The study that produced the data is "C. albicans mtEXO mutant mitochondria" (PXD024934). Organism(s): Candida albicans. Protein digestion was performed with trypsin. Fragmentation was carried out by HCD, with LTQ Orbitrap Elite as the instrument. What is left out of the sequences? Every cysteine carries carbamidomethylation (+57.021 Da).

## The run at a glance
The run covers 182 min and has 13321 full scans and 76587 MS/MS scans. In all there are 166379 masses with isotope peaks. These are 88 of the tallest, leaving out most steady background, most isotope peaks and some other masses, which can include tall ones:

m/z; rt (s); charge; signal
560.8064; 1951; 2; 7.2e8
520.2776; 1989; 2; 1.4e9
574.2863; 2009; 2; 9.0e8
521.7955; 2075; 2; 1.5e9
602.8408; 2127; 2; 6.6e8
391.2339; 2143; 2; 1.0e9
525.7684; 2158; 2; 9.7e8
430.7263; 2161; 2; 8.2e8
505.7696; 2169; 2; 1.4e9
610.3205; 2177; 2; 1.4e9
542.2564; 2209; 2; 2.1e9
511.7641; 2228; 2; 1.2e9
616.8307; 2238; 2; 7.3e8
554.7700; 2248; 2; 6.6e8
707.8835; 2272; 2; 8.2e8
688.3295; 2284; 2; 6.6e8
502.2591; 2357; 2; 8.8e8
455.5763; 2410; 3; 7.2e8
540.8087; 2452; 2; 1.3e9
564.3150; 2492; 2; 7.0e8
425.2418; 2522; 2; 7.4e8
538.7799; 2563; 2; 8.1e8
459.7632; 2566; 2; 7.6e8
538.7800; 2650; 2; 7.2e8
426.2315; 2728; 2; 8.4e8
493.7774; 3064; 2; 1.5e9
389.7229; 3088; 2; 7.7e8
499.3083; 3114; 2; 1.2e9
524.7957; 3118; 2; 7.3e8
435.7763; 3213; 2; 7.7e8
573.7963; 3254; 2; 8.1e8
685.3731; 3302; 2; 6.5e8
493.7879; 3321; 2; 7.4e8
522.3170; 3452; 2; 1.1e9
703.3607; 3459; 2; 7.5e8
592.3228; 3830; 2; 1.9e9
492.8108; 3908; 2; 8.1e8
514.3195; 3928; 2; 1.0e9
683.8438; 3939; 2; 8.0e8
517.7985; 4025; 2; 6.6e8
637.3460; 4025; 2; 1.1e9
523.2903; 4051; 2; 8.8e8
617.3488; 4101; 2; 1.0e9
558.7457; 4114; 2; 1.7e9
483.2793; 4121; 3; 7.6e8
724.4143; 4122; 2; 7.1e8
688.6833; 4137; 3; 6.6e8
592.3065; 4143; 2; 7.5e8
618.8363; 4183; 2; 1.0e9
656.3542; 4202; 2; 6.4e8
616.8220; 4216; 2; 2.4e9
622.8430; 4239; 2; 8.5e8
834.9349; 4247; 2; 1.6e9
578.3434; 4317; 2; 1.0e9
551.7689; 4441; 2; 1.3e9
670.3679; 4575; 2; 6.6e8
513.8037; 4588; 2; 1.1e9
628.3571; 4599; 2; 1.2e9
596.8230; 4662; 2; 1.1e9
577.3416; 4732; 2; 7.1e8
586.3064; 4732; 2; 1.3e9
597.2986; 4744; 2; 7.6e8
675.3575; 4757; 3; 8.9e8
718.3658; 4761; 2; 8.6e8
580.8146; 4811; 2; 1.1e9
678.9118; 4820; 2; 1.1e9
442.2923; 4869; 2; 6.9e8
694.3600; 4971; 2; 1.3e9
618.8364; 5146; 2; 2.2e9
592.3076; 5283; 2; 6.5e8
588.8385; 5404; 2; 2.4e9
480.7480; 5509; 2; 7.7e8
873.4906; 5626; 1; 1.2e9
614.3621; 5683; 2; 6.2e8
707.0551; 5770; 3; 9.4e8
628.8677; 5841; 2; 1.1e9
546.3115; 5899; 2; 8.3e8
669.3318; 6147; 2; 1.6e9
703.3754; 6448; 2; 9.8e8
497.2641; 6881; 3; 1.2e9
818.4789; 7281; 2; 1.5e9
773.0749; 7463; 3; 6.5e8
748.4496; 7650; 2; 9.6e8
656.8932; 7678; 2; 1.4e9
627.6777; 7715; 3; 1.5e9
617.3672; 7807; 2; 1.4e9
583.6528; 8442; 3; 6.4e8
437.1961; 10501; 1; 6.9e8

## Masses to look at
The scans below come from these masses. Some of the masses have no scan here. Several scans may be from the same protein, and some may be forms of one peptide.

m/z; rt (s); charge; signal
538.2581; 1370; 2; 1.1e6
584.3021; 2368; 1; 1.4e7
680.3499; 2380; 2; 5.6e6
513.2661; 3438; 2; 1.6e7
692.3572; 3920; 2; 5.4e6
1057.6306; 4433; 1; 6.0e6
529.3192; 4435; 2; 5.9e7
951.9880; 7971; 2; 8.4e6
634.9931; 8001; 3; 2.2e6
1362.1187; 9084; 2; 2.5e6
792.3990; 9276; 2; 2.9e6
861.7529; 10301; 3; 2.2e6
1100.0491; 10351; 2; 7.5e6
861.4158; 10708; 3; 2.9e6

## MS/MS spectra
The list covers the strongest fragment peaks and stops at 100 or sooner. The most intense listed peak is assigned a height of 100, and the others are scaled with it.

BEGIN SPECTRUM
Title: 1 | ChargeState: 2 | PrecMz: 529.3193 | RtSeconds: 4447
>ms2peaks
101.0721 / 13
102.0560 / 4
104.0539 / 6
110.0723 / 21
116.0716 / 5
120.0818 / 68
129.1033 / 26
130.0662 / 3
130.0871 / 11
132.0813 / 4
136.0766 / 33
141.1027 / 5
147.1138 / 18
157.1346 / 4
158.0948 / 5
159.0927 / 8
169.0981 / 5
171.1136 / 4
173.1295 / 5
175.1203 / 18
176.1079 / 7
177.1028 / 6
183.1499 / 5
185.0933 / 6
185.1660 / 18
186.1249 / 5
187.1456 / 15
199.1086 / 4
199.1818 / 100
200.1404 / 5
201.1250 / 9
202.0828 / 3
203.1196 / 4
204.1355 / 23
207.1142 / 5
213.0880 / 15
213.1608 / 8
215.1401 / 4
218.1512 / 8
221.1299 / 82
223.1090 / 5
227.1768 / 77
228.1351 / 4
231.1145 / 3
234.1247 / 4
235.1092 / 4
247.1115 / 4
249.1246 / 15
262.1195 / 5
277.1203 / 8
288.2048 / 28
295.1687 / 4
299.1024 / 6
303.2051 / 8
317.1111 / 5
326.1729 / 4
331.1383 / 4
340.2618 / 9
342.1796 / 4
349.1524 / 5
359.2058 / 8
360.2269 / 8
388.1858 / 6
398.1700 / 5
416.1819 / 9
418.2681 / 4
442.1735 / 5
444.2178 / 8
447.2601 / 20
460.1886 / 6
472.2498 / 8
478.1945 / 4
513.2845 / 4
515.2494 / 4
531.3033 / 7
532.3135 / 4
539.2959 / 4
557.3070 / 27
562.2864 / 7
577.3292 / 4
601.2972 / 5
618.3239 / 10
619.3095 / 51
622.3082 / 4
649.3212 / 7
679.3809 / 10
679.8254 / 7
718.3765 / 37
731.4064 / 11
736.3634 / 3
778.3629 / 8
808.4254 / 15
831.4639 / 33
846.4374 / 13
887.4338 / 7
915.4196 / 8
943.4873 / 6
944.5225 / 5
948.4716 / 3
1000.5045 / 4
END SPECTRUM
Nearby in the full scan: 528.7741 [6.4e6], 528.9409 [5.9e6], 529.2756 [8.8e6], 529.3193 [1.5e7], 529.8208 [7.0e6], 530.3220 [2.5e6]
What each peak is:
mz,ion
147.1138,y1
204.1355,y2
303.2051,y3
360.2269,y4
447.2601,y5
562.2864,y6
619.3095,y7
718.3765,y8
831.4639,y9
227.1768,b2
340.2618,b3
129.1033,y1-H2O
130.0871,y1-NH3
186.1249,y2-H2O
601.2972,y7-H2O
199.1818,a2
317.1111,int(GDSG)
Sequence: LLLVGDSGVGK [almost certain, 99%]
Source protein: Ras-related protein SEC4 (SEC4, P0CY31)
Probably mixed in: TFEFNSIAK, charge 2, m/z 528.77; its peaks: y2 218.1512, b2 249.1246, y4 418.2681, y5 532.3135, y6 679.3809, y7 808.4254

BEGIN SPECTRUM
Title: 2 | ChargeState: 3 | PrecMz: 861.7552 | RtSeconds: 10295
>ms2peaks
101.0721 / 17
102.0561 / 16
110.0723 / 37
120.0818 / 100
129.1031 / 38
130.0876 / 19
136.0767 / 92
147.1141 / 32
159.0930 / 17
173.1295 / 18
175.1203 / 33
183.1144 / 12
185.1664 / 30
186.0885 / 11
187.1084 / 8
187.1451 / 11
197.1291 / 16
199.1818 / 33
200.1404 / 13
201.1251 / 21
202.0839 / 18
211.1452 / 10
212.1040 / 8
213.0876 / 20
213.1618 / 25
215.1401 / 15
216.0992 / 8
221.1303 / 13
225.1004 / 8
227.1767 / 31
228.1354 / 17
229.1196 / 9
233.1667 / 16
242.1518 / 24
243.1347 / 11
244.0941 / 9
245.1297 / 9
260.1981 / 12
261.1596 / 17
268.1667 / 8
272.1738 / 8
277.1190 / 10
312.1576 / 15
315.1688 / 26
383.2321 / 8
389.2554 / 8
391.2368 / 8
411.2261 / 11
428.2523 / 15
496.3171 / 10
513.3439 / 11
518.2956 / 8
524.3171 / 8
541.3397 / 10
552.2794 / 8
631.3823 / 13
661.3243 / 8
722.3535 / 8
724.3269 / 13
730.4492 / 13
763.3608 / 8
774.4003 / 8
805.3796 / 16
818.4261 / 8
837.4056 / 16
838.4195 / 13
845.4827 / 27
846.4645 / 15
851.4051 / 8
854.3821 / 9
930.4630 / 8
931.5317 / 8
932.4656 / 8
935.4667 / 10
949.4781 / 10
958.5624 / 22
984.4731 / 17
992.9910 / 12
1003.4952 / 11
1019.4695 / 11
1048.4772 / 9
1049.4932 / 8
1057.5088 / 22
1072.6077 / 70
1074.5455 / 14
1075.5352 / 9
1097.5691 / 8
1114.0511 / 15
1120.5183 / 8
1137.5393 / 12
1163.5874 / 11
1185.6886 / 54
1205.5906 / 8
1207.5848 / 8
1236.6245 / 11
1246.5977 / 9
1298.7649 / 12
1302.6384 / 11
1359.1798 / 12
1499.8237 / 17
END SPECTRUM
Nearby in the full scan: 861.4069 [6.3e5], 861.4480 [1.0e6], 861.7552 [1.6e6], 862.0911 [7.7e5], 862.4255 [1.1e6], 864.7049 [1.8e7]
What each peak is:
mz,ion
175.1203,y1
552.2794,y4
724.3269,y6
837.4056,y7
984.4731,y8
1097.5691,y9
261.1596,b2
1137.5393,b10
949.4781,y16-H2O++
233.1667,a2
102.0561,immonium E
120.0818,immonium F
136.0767,immonium Y
Sequence: LFEYGGFPPEANYLFLGDYVDR via the M+1 peak [highly likely, 85%]; or something else [less likely, 15%]
Source protein: Serine/threonine-protein phosphatase (GLC7, Q59N42)

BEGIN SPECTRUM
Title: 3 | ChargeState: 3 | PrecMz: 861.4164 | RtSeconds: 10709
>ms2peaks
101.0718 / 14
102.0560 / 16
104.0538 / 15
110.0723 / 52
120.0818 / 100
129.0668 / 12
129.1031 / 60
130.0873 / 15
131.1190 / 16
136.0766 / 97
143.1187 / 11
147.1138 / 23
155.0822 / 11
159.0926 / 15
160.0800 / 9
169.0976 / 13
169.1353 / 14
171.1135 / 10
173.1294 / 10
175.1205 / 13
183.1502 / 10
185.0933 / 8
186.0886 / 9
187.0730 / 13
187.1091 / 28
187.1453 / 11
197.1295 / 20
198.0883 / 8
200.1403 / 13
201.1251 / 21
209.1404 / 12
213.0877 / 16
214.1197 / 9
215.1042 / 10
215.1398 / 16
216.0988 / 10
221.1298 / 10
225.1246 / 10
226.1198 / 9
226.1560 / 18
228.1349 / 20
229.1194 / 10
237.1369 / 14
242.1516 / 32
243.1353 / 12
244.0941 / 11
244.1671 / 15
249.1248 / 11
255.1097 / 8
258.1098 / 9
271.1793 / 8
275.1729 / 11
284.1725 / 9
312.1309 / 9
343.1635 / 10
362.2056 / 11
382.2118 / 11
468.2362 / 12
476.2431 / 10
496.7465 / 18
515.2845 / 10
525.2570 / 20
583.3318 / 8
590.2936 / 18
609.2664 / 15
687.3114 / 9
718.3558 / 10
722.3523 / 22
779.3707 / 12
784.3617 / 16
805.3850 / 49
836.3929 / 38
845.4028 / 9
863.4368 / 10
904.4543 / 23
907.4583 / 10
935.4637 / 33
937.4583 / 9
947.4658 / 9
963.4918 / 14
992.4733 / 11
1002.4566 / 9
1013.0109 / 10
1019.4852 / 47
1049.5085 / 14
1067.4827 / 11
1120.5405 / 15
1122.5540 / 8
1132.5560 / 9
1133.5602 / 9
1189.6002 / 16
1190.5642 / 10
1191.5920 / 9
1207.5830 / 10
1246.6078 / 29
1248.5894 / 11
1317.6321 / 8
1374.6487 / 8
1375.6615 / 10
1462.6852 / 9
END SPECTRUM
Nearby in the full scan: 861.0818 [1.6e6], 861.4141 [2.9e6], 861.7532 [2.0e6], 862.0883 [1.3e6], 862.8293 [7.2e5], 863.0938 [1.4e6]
What each peak is:
mz,ion
147.1138,y1
275.1729,y3
362.2056,y4
476.2431,y5
590.2936,y6
718.3558,y7
805.3850,y8
904.4543,y9
1019.4852,y10
1132.5560,y11
1189.6002,y12
1246.6078,y13
237.1369,b2
609.2664,b5
722.3523,b6
779.3707,b7
836.3929,b8
935.4637,b9
468.2362,b9++
496.7465,b10++
1049.5085,b11
525.2570,b11++
1120.5405,b12
1207.5830,b13
129.1031,y1-H2O
130.0873,y1-NH3
200.1403,y2-H2O
201.1251,y2-NH3
1002.4566,y10-NH3
1190.5642,b13-NH3
209.1404,a2
186.0886,int(GGA)
198.0883,int(GAS-H2O)
214.1197,int(GGV)
216.0988,int(GAS)
228.1349,int(IGG)
343.1635,int(GGID)
101.0718,immonium Q
102.0560,immonium E
110.0723,immonium H
1133.5602,y11 iso1
Sequence: HVEENIGGVGGASGAGGIDVSQNNSGAK via the M+1 peak [almost certain, 99%]
Source protein: Ras-related protein SEC4 (SEC4, P0CY31)

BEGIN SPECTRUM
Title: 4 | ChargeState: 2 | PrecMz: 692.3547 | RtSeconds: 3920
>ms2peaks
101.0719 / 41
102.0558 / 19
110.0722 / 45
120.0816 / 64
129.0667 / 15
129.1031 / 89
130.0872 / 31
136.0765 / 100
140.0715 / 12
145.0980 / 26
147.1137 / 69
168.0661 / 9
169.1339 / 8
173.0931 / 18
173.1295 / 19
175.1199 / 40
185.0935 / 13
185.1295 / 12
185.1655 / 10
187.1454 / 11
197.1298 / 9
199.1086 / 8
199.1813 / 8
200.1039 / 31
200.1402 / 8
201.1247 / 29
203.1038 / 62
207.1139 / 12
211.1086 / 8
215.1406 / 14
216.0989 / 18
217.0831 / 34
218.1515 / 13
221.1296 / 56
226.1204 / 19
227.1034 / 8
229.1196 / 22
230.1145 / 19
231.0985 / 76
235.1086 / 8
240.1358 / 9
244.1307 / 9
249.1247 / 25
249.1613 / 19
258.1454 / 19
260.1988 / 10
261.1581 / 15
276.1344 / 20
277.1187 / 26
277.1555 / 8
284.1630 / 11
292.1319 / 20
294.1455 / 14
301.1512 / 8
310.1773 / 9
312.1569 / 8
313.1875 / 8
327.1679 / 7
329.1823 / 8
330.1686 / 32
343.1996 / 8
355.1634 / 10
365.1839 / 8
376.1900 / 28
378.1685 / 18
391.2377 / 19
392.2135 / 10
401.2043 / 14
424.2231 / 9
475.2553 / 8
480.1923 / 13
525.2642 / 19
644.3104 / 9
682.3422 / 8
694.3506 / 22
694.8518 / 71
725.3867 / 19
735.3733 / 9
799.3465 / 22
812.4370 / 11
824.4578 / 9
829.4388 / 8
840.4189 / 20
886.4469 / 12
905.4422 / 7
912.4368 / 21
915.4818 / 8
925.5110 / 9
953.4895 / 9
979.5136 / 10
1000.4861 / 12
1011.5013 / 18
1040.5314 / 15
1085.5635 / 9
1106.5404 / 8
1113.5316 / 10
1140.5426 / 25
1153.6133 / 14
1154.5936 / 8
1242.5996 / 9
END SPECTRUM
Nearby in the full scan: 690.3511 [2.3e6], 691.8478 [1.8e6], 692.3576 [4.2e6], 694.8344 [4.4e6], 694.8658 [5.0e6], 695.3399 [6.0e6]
What each peak is:
mz,ion
147.1137,y1
261.1581,y2
424.2231,y3
525.2642,y4
725.3867,y6
824.4578,y7
925.5110,y8
1040.5314,y9
1153.6133,y10
231.0985,b2
129.1031,y1-H2O
130.0872,y1-NH3
244.1307,y2-NH3
203.1038,a2
312.1569,int(LDT-H2O)
330.1686,int(LDT)
102.0558,immonium E
136.0765,immonium Y
Sequence: TELDTVTVTYNK [almost certain, 99%]
Source protein: V-SNARE protein (VTI1, A0A1D8PJW1)

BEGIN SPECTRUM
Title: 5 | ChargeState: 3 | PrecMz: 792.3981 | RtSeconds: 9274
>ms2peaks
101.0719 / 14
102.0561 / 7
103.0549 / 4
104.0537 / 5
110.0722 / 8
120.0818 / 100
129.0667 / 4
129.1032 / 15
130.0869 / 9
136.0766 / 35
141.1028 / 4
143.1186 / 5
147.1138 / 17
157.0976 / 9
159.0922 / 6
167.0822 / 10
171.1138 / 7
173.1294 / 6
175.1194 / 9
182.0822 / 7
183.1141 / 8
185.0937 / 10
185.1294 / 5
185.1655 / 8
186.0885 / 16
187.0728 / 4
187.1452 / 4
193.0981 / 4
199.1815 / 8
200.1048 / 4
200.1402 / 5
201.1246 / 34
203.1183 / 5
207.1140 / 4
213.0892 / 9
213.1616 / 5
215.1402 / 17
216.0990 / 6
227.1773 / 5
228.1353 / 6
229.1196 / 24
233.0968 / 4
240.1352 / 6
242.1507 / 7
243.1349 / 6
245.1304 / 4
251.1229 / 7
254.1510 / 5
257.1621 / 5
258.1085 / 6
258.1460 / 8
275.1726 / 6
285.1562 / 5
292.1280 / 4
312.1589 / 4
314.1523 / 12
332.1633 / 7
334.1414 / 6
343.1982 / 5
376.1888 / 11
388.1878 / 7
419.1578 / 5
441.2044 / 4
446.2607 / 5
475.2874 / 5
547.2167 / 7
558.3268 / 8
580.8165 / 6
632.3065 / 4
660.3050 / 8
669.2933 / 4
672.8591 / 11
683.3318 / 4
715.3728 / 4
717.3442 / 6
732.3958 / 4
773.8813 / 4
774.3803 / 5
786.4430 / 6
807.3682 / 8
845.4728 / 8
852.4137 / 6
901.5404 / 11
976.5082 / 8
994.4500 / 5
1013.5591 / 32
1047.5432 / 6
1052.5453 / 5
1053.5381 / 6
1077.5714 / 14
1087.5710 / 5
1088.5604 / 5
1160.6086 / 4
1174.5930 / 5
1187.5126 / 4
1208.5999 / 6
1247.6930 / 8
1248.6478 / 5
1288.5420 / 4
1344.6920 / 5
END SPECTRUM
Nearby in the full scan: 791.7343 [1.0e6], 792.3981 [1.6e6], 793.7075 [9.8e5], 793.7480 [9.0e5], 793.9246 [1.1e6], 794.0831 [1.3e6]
What each peak is: no ion series assigned
Sequence: unknown

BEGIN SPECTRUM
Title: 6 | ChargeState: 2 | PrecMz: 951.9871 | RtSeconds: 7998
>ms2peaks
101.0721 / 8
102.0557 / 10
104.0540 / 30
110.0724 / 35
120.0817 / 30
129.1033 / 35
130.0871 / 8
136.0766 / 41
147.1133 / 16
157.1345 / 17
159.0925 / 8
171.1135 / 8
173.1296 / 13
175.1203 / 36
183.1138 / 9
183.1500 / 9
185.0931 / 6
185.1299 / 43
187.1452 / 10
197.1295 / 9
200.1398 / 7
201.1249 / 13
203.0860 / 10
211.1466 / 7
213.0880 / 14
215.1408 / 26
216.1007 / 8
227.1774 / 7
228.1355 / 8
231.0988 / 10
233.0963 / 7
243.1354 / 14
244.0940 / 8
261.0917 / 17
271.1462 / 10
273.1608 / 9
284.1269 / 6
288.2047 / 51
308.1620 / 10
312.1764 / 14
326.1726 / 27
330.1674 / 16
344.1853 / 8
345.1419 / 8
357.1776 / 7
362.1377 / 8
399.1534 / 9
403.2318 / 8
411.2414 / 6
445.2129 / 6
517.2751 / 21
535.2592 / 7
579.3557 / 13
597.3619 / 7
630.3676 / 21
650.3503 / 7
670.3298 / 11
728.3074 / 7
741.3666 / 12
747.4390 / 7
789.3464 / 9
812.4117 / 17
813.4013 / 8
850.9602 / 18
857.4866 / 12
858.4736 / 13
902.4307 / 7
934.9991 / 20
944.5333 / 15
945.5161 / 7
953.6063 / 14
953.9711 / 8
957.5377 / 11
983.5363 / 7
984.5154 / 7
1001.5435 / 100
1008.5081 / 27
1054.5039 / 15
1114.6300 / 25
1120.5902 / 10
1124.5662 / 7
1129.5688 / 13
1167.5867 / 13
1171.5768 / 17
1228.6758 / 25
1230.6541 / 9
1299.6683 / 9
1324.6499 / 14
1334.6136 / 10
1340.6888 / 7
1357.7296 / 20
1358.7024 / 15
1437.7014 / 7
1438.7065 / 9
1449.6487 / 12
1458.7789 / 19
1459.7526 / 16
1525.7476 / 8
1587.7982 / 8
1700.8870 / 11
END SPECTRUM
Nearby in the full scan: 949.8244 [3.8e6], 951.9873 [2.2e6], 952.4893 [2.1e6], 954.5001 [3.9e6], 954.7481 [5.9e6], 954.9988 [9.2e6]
What each peak is:
mz,ion
175.1203,y1
288.2047,y2
403.2318,y3
517.2751,y4
630.3676,y5
857.4866,y7
944.5333,y8
1001.5435,y9
1114.6300,y10
1228.6758,y11
1357.7296,y12
1458.7789,y13
1587.7982,y14
185.1299,b2
445.2129,b4
789.3464,b7
902.4307,b8
983.5363,y9-H2O
984.5154,y9-NH3
1340.6888,y12-NH3
157.1345,a2
345.1419,int(TEN)
357.1776,int(ENI)
362.1377,int(MET)
102.0557,immonium E
104.0540,immonium M
Sequence: IAMETENIGSNILNDLR [almost certain, 99%]
Source protein: V-SNARE protein (VTI1, A0A1D8PJW1)

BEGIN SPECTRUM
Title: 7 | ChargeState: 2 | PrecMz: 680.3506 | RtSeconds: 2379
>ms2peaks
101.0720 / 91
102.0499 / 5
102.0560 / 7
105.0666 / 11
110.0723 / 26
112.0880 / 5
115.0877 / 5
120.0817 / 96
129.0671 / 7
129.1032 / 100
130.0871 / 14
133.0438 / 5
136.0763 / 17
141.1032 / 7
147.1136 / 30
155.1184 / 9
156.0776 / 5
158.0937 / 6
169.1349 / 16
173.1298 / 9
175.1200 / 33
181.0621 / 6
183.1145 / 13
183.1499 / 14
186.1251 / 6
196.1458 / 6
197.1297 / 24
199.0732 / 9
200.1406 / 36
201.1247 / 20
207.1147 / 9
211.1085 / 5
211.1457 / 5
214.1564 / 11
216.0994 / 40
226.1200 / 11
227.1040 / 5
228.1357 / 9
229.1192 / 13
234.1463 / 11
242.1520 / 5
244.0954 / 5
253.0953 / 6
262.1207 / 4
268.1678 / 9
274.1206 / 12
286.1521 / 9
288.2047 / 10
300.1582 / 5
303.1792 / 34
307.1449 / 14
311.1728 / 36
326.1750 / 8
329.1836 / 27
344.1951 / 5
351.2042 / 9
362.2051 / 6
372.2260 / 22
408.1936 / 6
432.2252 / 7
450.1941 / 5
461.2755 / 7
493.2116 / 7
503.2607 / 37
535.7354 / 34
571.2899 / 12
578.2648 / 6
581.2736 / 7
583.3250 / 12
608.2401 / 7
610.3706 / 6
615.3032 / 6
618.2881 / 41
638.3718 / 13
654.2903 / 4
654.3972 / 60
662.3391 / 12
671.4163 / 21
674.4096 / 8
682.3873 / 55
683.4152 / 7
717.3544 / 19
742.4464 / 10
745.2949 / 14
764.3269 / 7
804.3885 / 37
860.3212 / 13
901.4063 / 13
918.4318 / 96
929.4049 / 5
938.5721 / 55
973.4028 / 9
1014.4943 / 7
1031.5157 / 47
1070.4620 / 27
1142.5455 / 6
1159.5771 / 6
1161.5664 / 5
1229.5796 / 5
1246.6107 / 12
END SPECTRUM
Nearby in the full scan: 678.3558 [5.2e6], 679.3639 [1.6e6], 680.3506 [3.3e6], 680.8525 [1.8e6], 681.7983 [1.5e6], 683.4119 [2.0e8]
What each peak is:
mz,ion
175.1200,y1
303.1792,y2
432.2252,y3
503.2607,y4
618.2881,y5
717.3544,y6
804.3885,y7
918.4318,y8
1031.5157,y9
1159.5771,y10
1246.6107,y11
201.1247,b2
329.1836,b3
158.0937,y1-NH3
286.1521,y2-NH3
901.4063,y8-NH3
1014.4943,y9-NH3
1142.5455,y10-NH3
571.2899,y10-H2O++
1229.5796,y11-NH3
183.1145,b2-H2O
311.1728,b3-H2O
173.1298,a2
101.0720,immonium Q
102.0560,immonium E
112.0880,immonium R-NH3
Sequence: ISQINSVDAEQR [almost certain, 99%]
Source protein: V-SNARE protein (VTI1, A0A1D8PJW1)
Probably mixed in: GSFPLDHDGECK, charge 2, m/z 681.30; its peaks: y1 147.1136, y2 307.1449, y4 493.2116, y5 608.2401, y6 745.2949, y7 860.3212, y9 1070.4620

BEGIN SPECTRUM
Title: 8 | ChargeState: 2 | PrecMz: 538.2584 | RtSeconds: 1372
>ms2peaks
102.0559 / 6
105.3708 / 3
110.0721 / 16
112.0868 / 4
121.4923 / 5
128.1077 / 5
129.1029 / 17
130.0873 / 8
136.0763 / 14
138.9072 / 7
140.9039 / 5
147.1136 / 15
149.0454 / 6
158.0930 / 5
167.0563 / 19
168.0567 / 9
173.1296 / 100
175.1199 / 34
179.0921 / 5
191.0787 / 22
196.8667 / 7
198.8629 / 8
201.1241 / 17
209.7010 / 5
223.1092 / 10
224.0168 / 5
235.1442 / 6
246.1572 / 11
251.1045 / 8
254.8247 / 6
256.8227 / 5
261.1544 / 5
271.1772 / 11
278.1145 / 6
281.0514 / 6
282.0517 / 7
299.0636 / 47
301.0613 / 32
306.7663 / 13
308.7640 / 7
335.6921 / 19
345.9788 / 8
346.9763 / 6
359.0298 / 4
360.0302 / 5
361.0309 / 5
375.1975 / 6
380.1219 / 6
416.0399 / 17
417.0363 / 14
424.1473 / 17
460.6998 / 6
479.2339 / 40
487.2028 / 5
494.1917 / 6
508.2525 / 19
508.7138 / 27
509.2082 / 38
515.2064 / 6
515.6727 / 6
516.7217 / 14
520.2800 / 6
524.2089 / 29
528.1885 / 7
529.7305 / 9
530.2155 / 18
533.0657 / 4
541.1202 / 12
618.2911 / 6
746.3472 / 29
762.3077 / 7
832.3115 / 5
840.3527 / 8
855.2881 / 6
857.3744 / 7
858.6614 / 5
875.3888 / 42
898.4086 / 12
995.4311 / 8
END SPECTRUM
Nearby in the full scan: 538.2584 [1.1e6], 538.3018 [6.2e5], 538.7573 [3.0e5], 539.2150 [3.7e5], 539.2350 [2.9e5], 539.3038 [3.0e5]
What each peak is:
mz,ion
175.1199,y1
246.1572,y2
375.1975,y3
618.2911,y5
746.3472,y7
875.3888,y8
201.1241,b2
158.0930,y1-NH3
857.3744,y8-H2O
173.1296,a2
102.0559,immonium E
112.0868,immonium R-NH3
Sequence: SIEGANEEAR [almost certain, 99%]
Source protein: V-SNARE protein (VTI1, A0A1D8PJW1)

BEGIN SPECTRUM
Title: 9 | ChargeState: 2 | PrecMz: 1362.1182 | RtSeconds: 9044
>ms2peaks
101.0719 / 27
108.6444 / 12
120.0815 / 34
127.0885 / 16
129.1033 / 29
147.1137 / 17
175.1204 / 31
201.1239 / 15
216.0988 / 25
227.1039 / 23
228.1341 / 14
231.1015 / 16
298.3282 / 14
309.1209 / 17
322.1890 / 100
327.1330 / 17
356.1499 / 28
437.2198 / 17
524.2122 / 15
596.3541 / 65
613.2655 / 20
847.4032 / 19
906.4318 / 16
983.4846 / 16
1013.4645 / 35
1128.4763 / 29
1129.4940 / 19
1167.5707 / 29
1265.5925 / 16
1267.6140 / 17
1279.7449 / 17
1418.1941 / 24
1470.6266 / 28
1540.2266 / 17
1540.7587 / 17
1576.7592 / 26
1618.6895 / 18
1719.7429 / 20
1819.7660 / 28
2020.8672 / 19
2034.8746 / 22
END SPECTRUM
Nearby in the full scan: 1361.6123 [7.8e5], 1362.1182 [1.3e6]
What each peak is: no ion series assigned
Sequence: none found

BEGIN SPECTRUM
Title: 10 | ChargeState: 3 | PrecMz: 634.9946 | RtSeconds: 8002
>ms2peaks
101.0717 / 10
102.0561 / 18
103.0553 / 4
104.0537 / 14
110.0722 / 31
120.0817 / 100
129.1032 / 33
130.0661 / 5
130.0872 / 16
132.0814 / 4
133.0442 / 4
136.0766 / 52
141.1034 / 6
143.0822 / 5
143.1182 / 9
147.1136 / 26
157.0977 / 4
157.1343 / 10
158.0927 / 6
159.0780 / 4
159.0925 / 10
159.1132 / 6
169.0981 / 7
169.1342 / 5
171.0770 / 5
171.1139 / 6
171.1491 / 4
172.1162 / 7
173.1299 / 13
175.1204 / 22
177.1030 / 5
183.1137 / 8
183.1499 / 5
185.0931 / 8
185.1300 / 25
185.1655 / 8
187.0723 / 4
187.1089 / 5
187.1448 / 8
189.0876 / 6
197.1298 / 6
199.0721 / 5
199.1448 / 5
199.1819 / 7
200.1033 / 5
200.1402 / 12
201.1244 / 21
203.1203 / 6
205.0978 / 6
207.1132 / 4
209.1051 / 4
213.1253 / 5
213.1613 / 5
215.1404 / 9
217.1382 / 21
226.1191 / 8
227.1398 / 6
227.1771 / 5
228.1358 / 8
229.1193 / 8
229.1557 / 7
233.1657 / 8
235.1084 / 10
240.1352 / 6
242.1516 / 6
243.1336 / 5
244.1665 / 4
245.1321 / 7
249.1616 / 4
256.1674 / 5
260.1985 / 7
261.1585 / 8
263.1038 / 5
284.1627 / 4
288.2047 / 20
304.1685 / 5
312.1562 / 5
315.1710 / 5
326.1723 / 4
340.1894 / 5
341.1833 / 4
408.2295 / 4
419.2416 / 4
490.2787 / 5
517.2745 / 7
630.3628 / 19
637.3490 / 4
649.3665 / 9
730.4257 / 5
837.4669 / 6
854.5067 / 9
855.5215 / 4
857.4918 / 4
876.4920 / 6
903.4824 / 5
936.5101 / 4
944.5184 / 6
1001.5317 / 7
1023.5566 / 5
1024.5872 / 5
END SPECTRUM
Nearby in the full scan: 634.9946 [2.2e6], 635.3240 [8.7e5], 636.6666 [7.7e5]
The same neutral mass as scan 6, in a different charge state and at about the same time. Shared peaks include scan 6's b2, y1, y2, y4, y5, y7, y8 and y9.
What each peak is:
mz,ion
175.1204,y1
288.2047,y2
517.2745,y4
630.3628,y5
857.4918,y7
944.5184,y8
1001.5317,y9
185.1300,b2
158.0927,y1-NH3
157.1343,a2
102.0561,immonium E
104.0537,immonium M
Sequence: IAMETENIGSNILNDLR [highly likely, 90%]
Source protein: V-SNARE protein (VTI1, A0A1D8PJW1)

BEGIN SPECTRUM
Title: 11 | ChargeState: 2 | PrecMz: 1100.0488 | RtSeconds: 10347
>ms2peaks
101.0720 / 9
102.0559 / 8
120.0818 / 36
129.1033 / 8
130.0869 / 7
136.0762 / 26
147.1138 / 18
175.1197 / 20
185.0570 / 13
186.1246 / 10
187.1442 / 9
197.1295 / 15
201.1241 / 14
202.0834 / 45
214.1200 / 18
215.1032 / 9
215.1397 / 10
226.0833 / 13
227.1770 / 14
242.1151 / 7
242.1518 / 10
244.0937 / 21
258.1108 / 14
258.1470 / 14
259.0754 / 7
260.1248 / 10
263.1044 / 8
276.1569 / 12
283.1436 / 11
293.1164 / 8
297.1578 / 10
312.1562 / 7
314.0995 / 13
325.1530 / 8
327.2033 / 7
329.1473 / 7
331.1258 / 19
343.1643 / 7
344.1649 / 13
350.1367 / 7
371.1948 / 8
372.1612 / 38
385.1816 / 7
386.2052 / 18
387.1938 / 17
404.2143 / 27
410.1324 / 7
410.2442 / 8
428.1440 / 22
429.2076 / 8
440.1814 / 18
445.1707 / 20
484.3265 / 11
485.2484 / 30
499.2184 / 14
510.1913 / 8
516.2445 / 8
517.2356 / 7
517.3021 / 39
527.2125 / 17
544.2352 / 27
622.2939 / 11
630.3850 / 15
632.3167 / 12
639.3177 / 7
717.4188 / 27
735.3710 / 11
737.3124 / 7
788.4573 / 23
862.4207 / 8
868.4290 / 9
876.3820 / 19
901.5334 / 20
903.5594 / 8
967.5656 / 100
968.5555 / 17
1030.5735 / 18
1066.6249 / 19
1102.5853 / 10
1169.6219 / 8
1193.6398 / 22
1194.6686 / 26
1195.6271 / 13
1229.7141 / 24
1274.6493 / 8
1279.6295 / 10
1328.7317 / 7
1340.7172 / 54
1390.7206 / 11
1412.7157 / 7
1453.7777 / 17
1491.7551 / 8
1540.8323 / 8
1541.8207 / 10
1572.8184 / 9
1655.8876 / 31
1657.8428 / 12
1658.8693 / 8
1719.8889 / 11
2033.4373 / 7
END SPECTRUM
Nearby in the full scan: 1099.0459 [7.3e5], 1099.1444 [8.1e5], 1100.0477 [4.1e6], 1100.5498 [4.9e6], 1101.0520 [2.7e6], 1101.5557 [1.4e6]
What each peak is:
mz,ion
147.1138,y1
276.1569,y2
404.2143,y3
517.3021,y4
630.3850,y5
717.4188,y6
788.4573,y7
901.5334,y8
1030.5735,y9
1193.6398,y10
1340.7172,y11
1453.7777,y12
1540.8323,y13
202.0834,b2
331.1258,b3
445.1707,b4
544.2352,b5
129.1033,y1-H2O
130.0869,y1-NH3
258.1470,y2-H2O
386.2052,y3-H2O
387.1938,y3-NH3
185.0570,b2-NH3
314.0995,b3-NH3
428.1440,b4-NH3
527.2125,b5-NH3
516.2445,a5
325.1530,int(ENV-H2O)
329.1473,int(NVD)
343.1643,int(ENV)
371.1948,int(IQE)
440.1814,int(FYE)
101.0720,immonium Q
102.0559,immonium E
120.0818,immonium F
136.0762,immonium Y
Sequence: SNENVDSIFYELASIIQEK [almost certain, 99%]
Source protein: Ras-related protein SEC4 (SEC4, P0CY31)

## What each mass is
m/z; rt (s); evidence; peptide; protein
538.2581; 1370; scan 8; SIEGANEEAR; VTI1
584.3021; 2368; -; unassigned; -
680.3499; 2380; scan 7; ISQINSVDAEQR; VTI1
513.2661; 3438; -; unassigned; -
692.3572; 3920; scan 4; TELDTVTVTYNK; VTI1
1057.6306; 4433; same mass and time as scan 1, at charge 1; LLLVGDSGVGK; SEC4
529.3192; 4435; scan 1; LLLVGDSGVGK; SEC4
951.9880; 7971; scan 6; IAMETENIGSNILNDLR; VTI1
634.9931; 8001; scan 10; IAMETENIGSNILNDLR; VTI1
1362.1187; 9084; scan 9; unassigned; -
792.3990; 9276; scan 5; unassigned; -
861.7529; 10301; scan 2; LFEYGGFPPEANYLFLGDYVDR via the M+1 peak; GLC7
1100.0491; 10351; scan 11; SNENVDSIFYELASIIQEK; SEC4
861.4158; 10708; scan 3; HVEENIGGVGGASGAGGIDVSQNNSGAK via the M+1 peak; SEC4

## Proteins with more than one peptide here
- Scans 1, 3 and 11: 3 peptides of Ras-related protein SEC4 (SEC4, P0CY31). These scans cover residues 17-27 and 160-206 of its 210 residues.
- Scans 4, 6, 7, 8 and 10: 4 peptides of V-SNARE protein (VTI1, A0A1D8PJW1). These scans cover residues 23-34, 40-49, 79-90 and 140-156 of its 217 residues.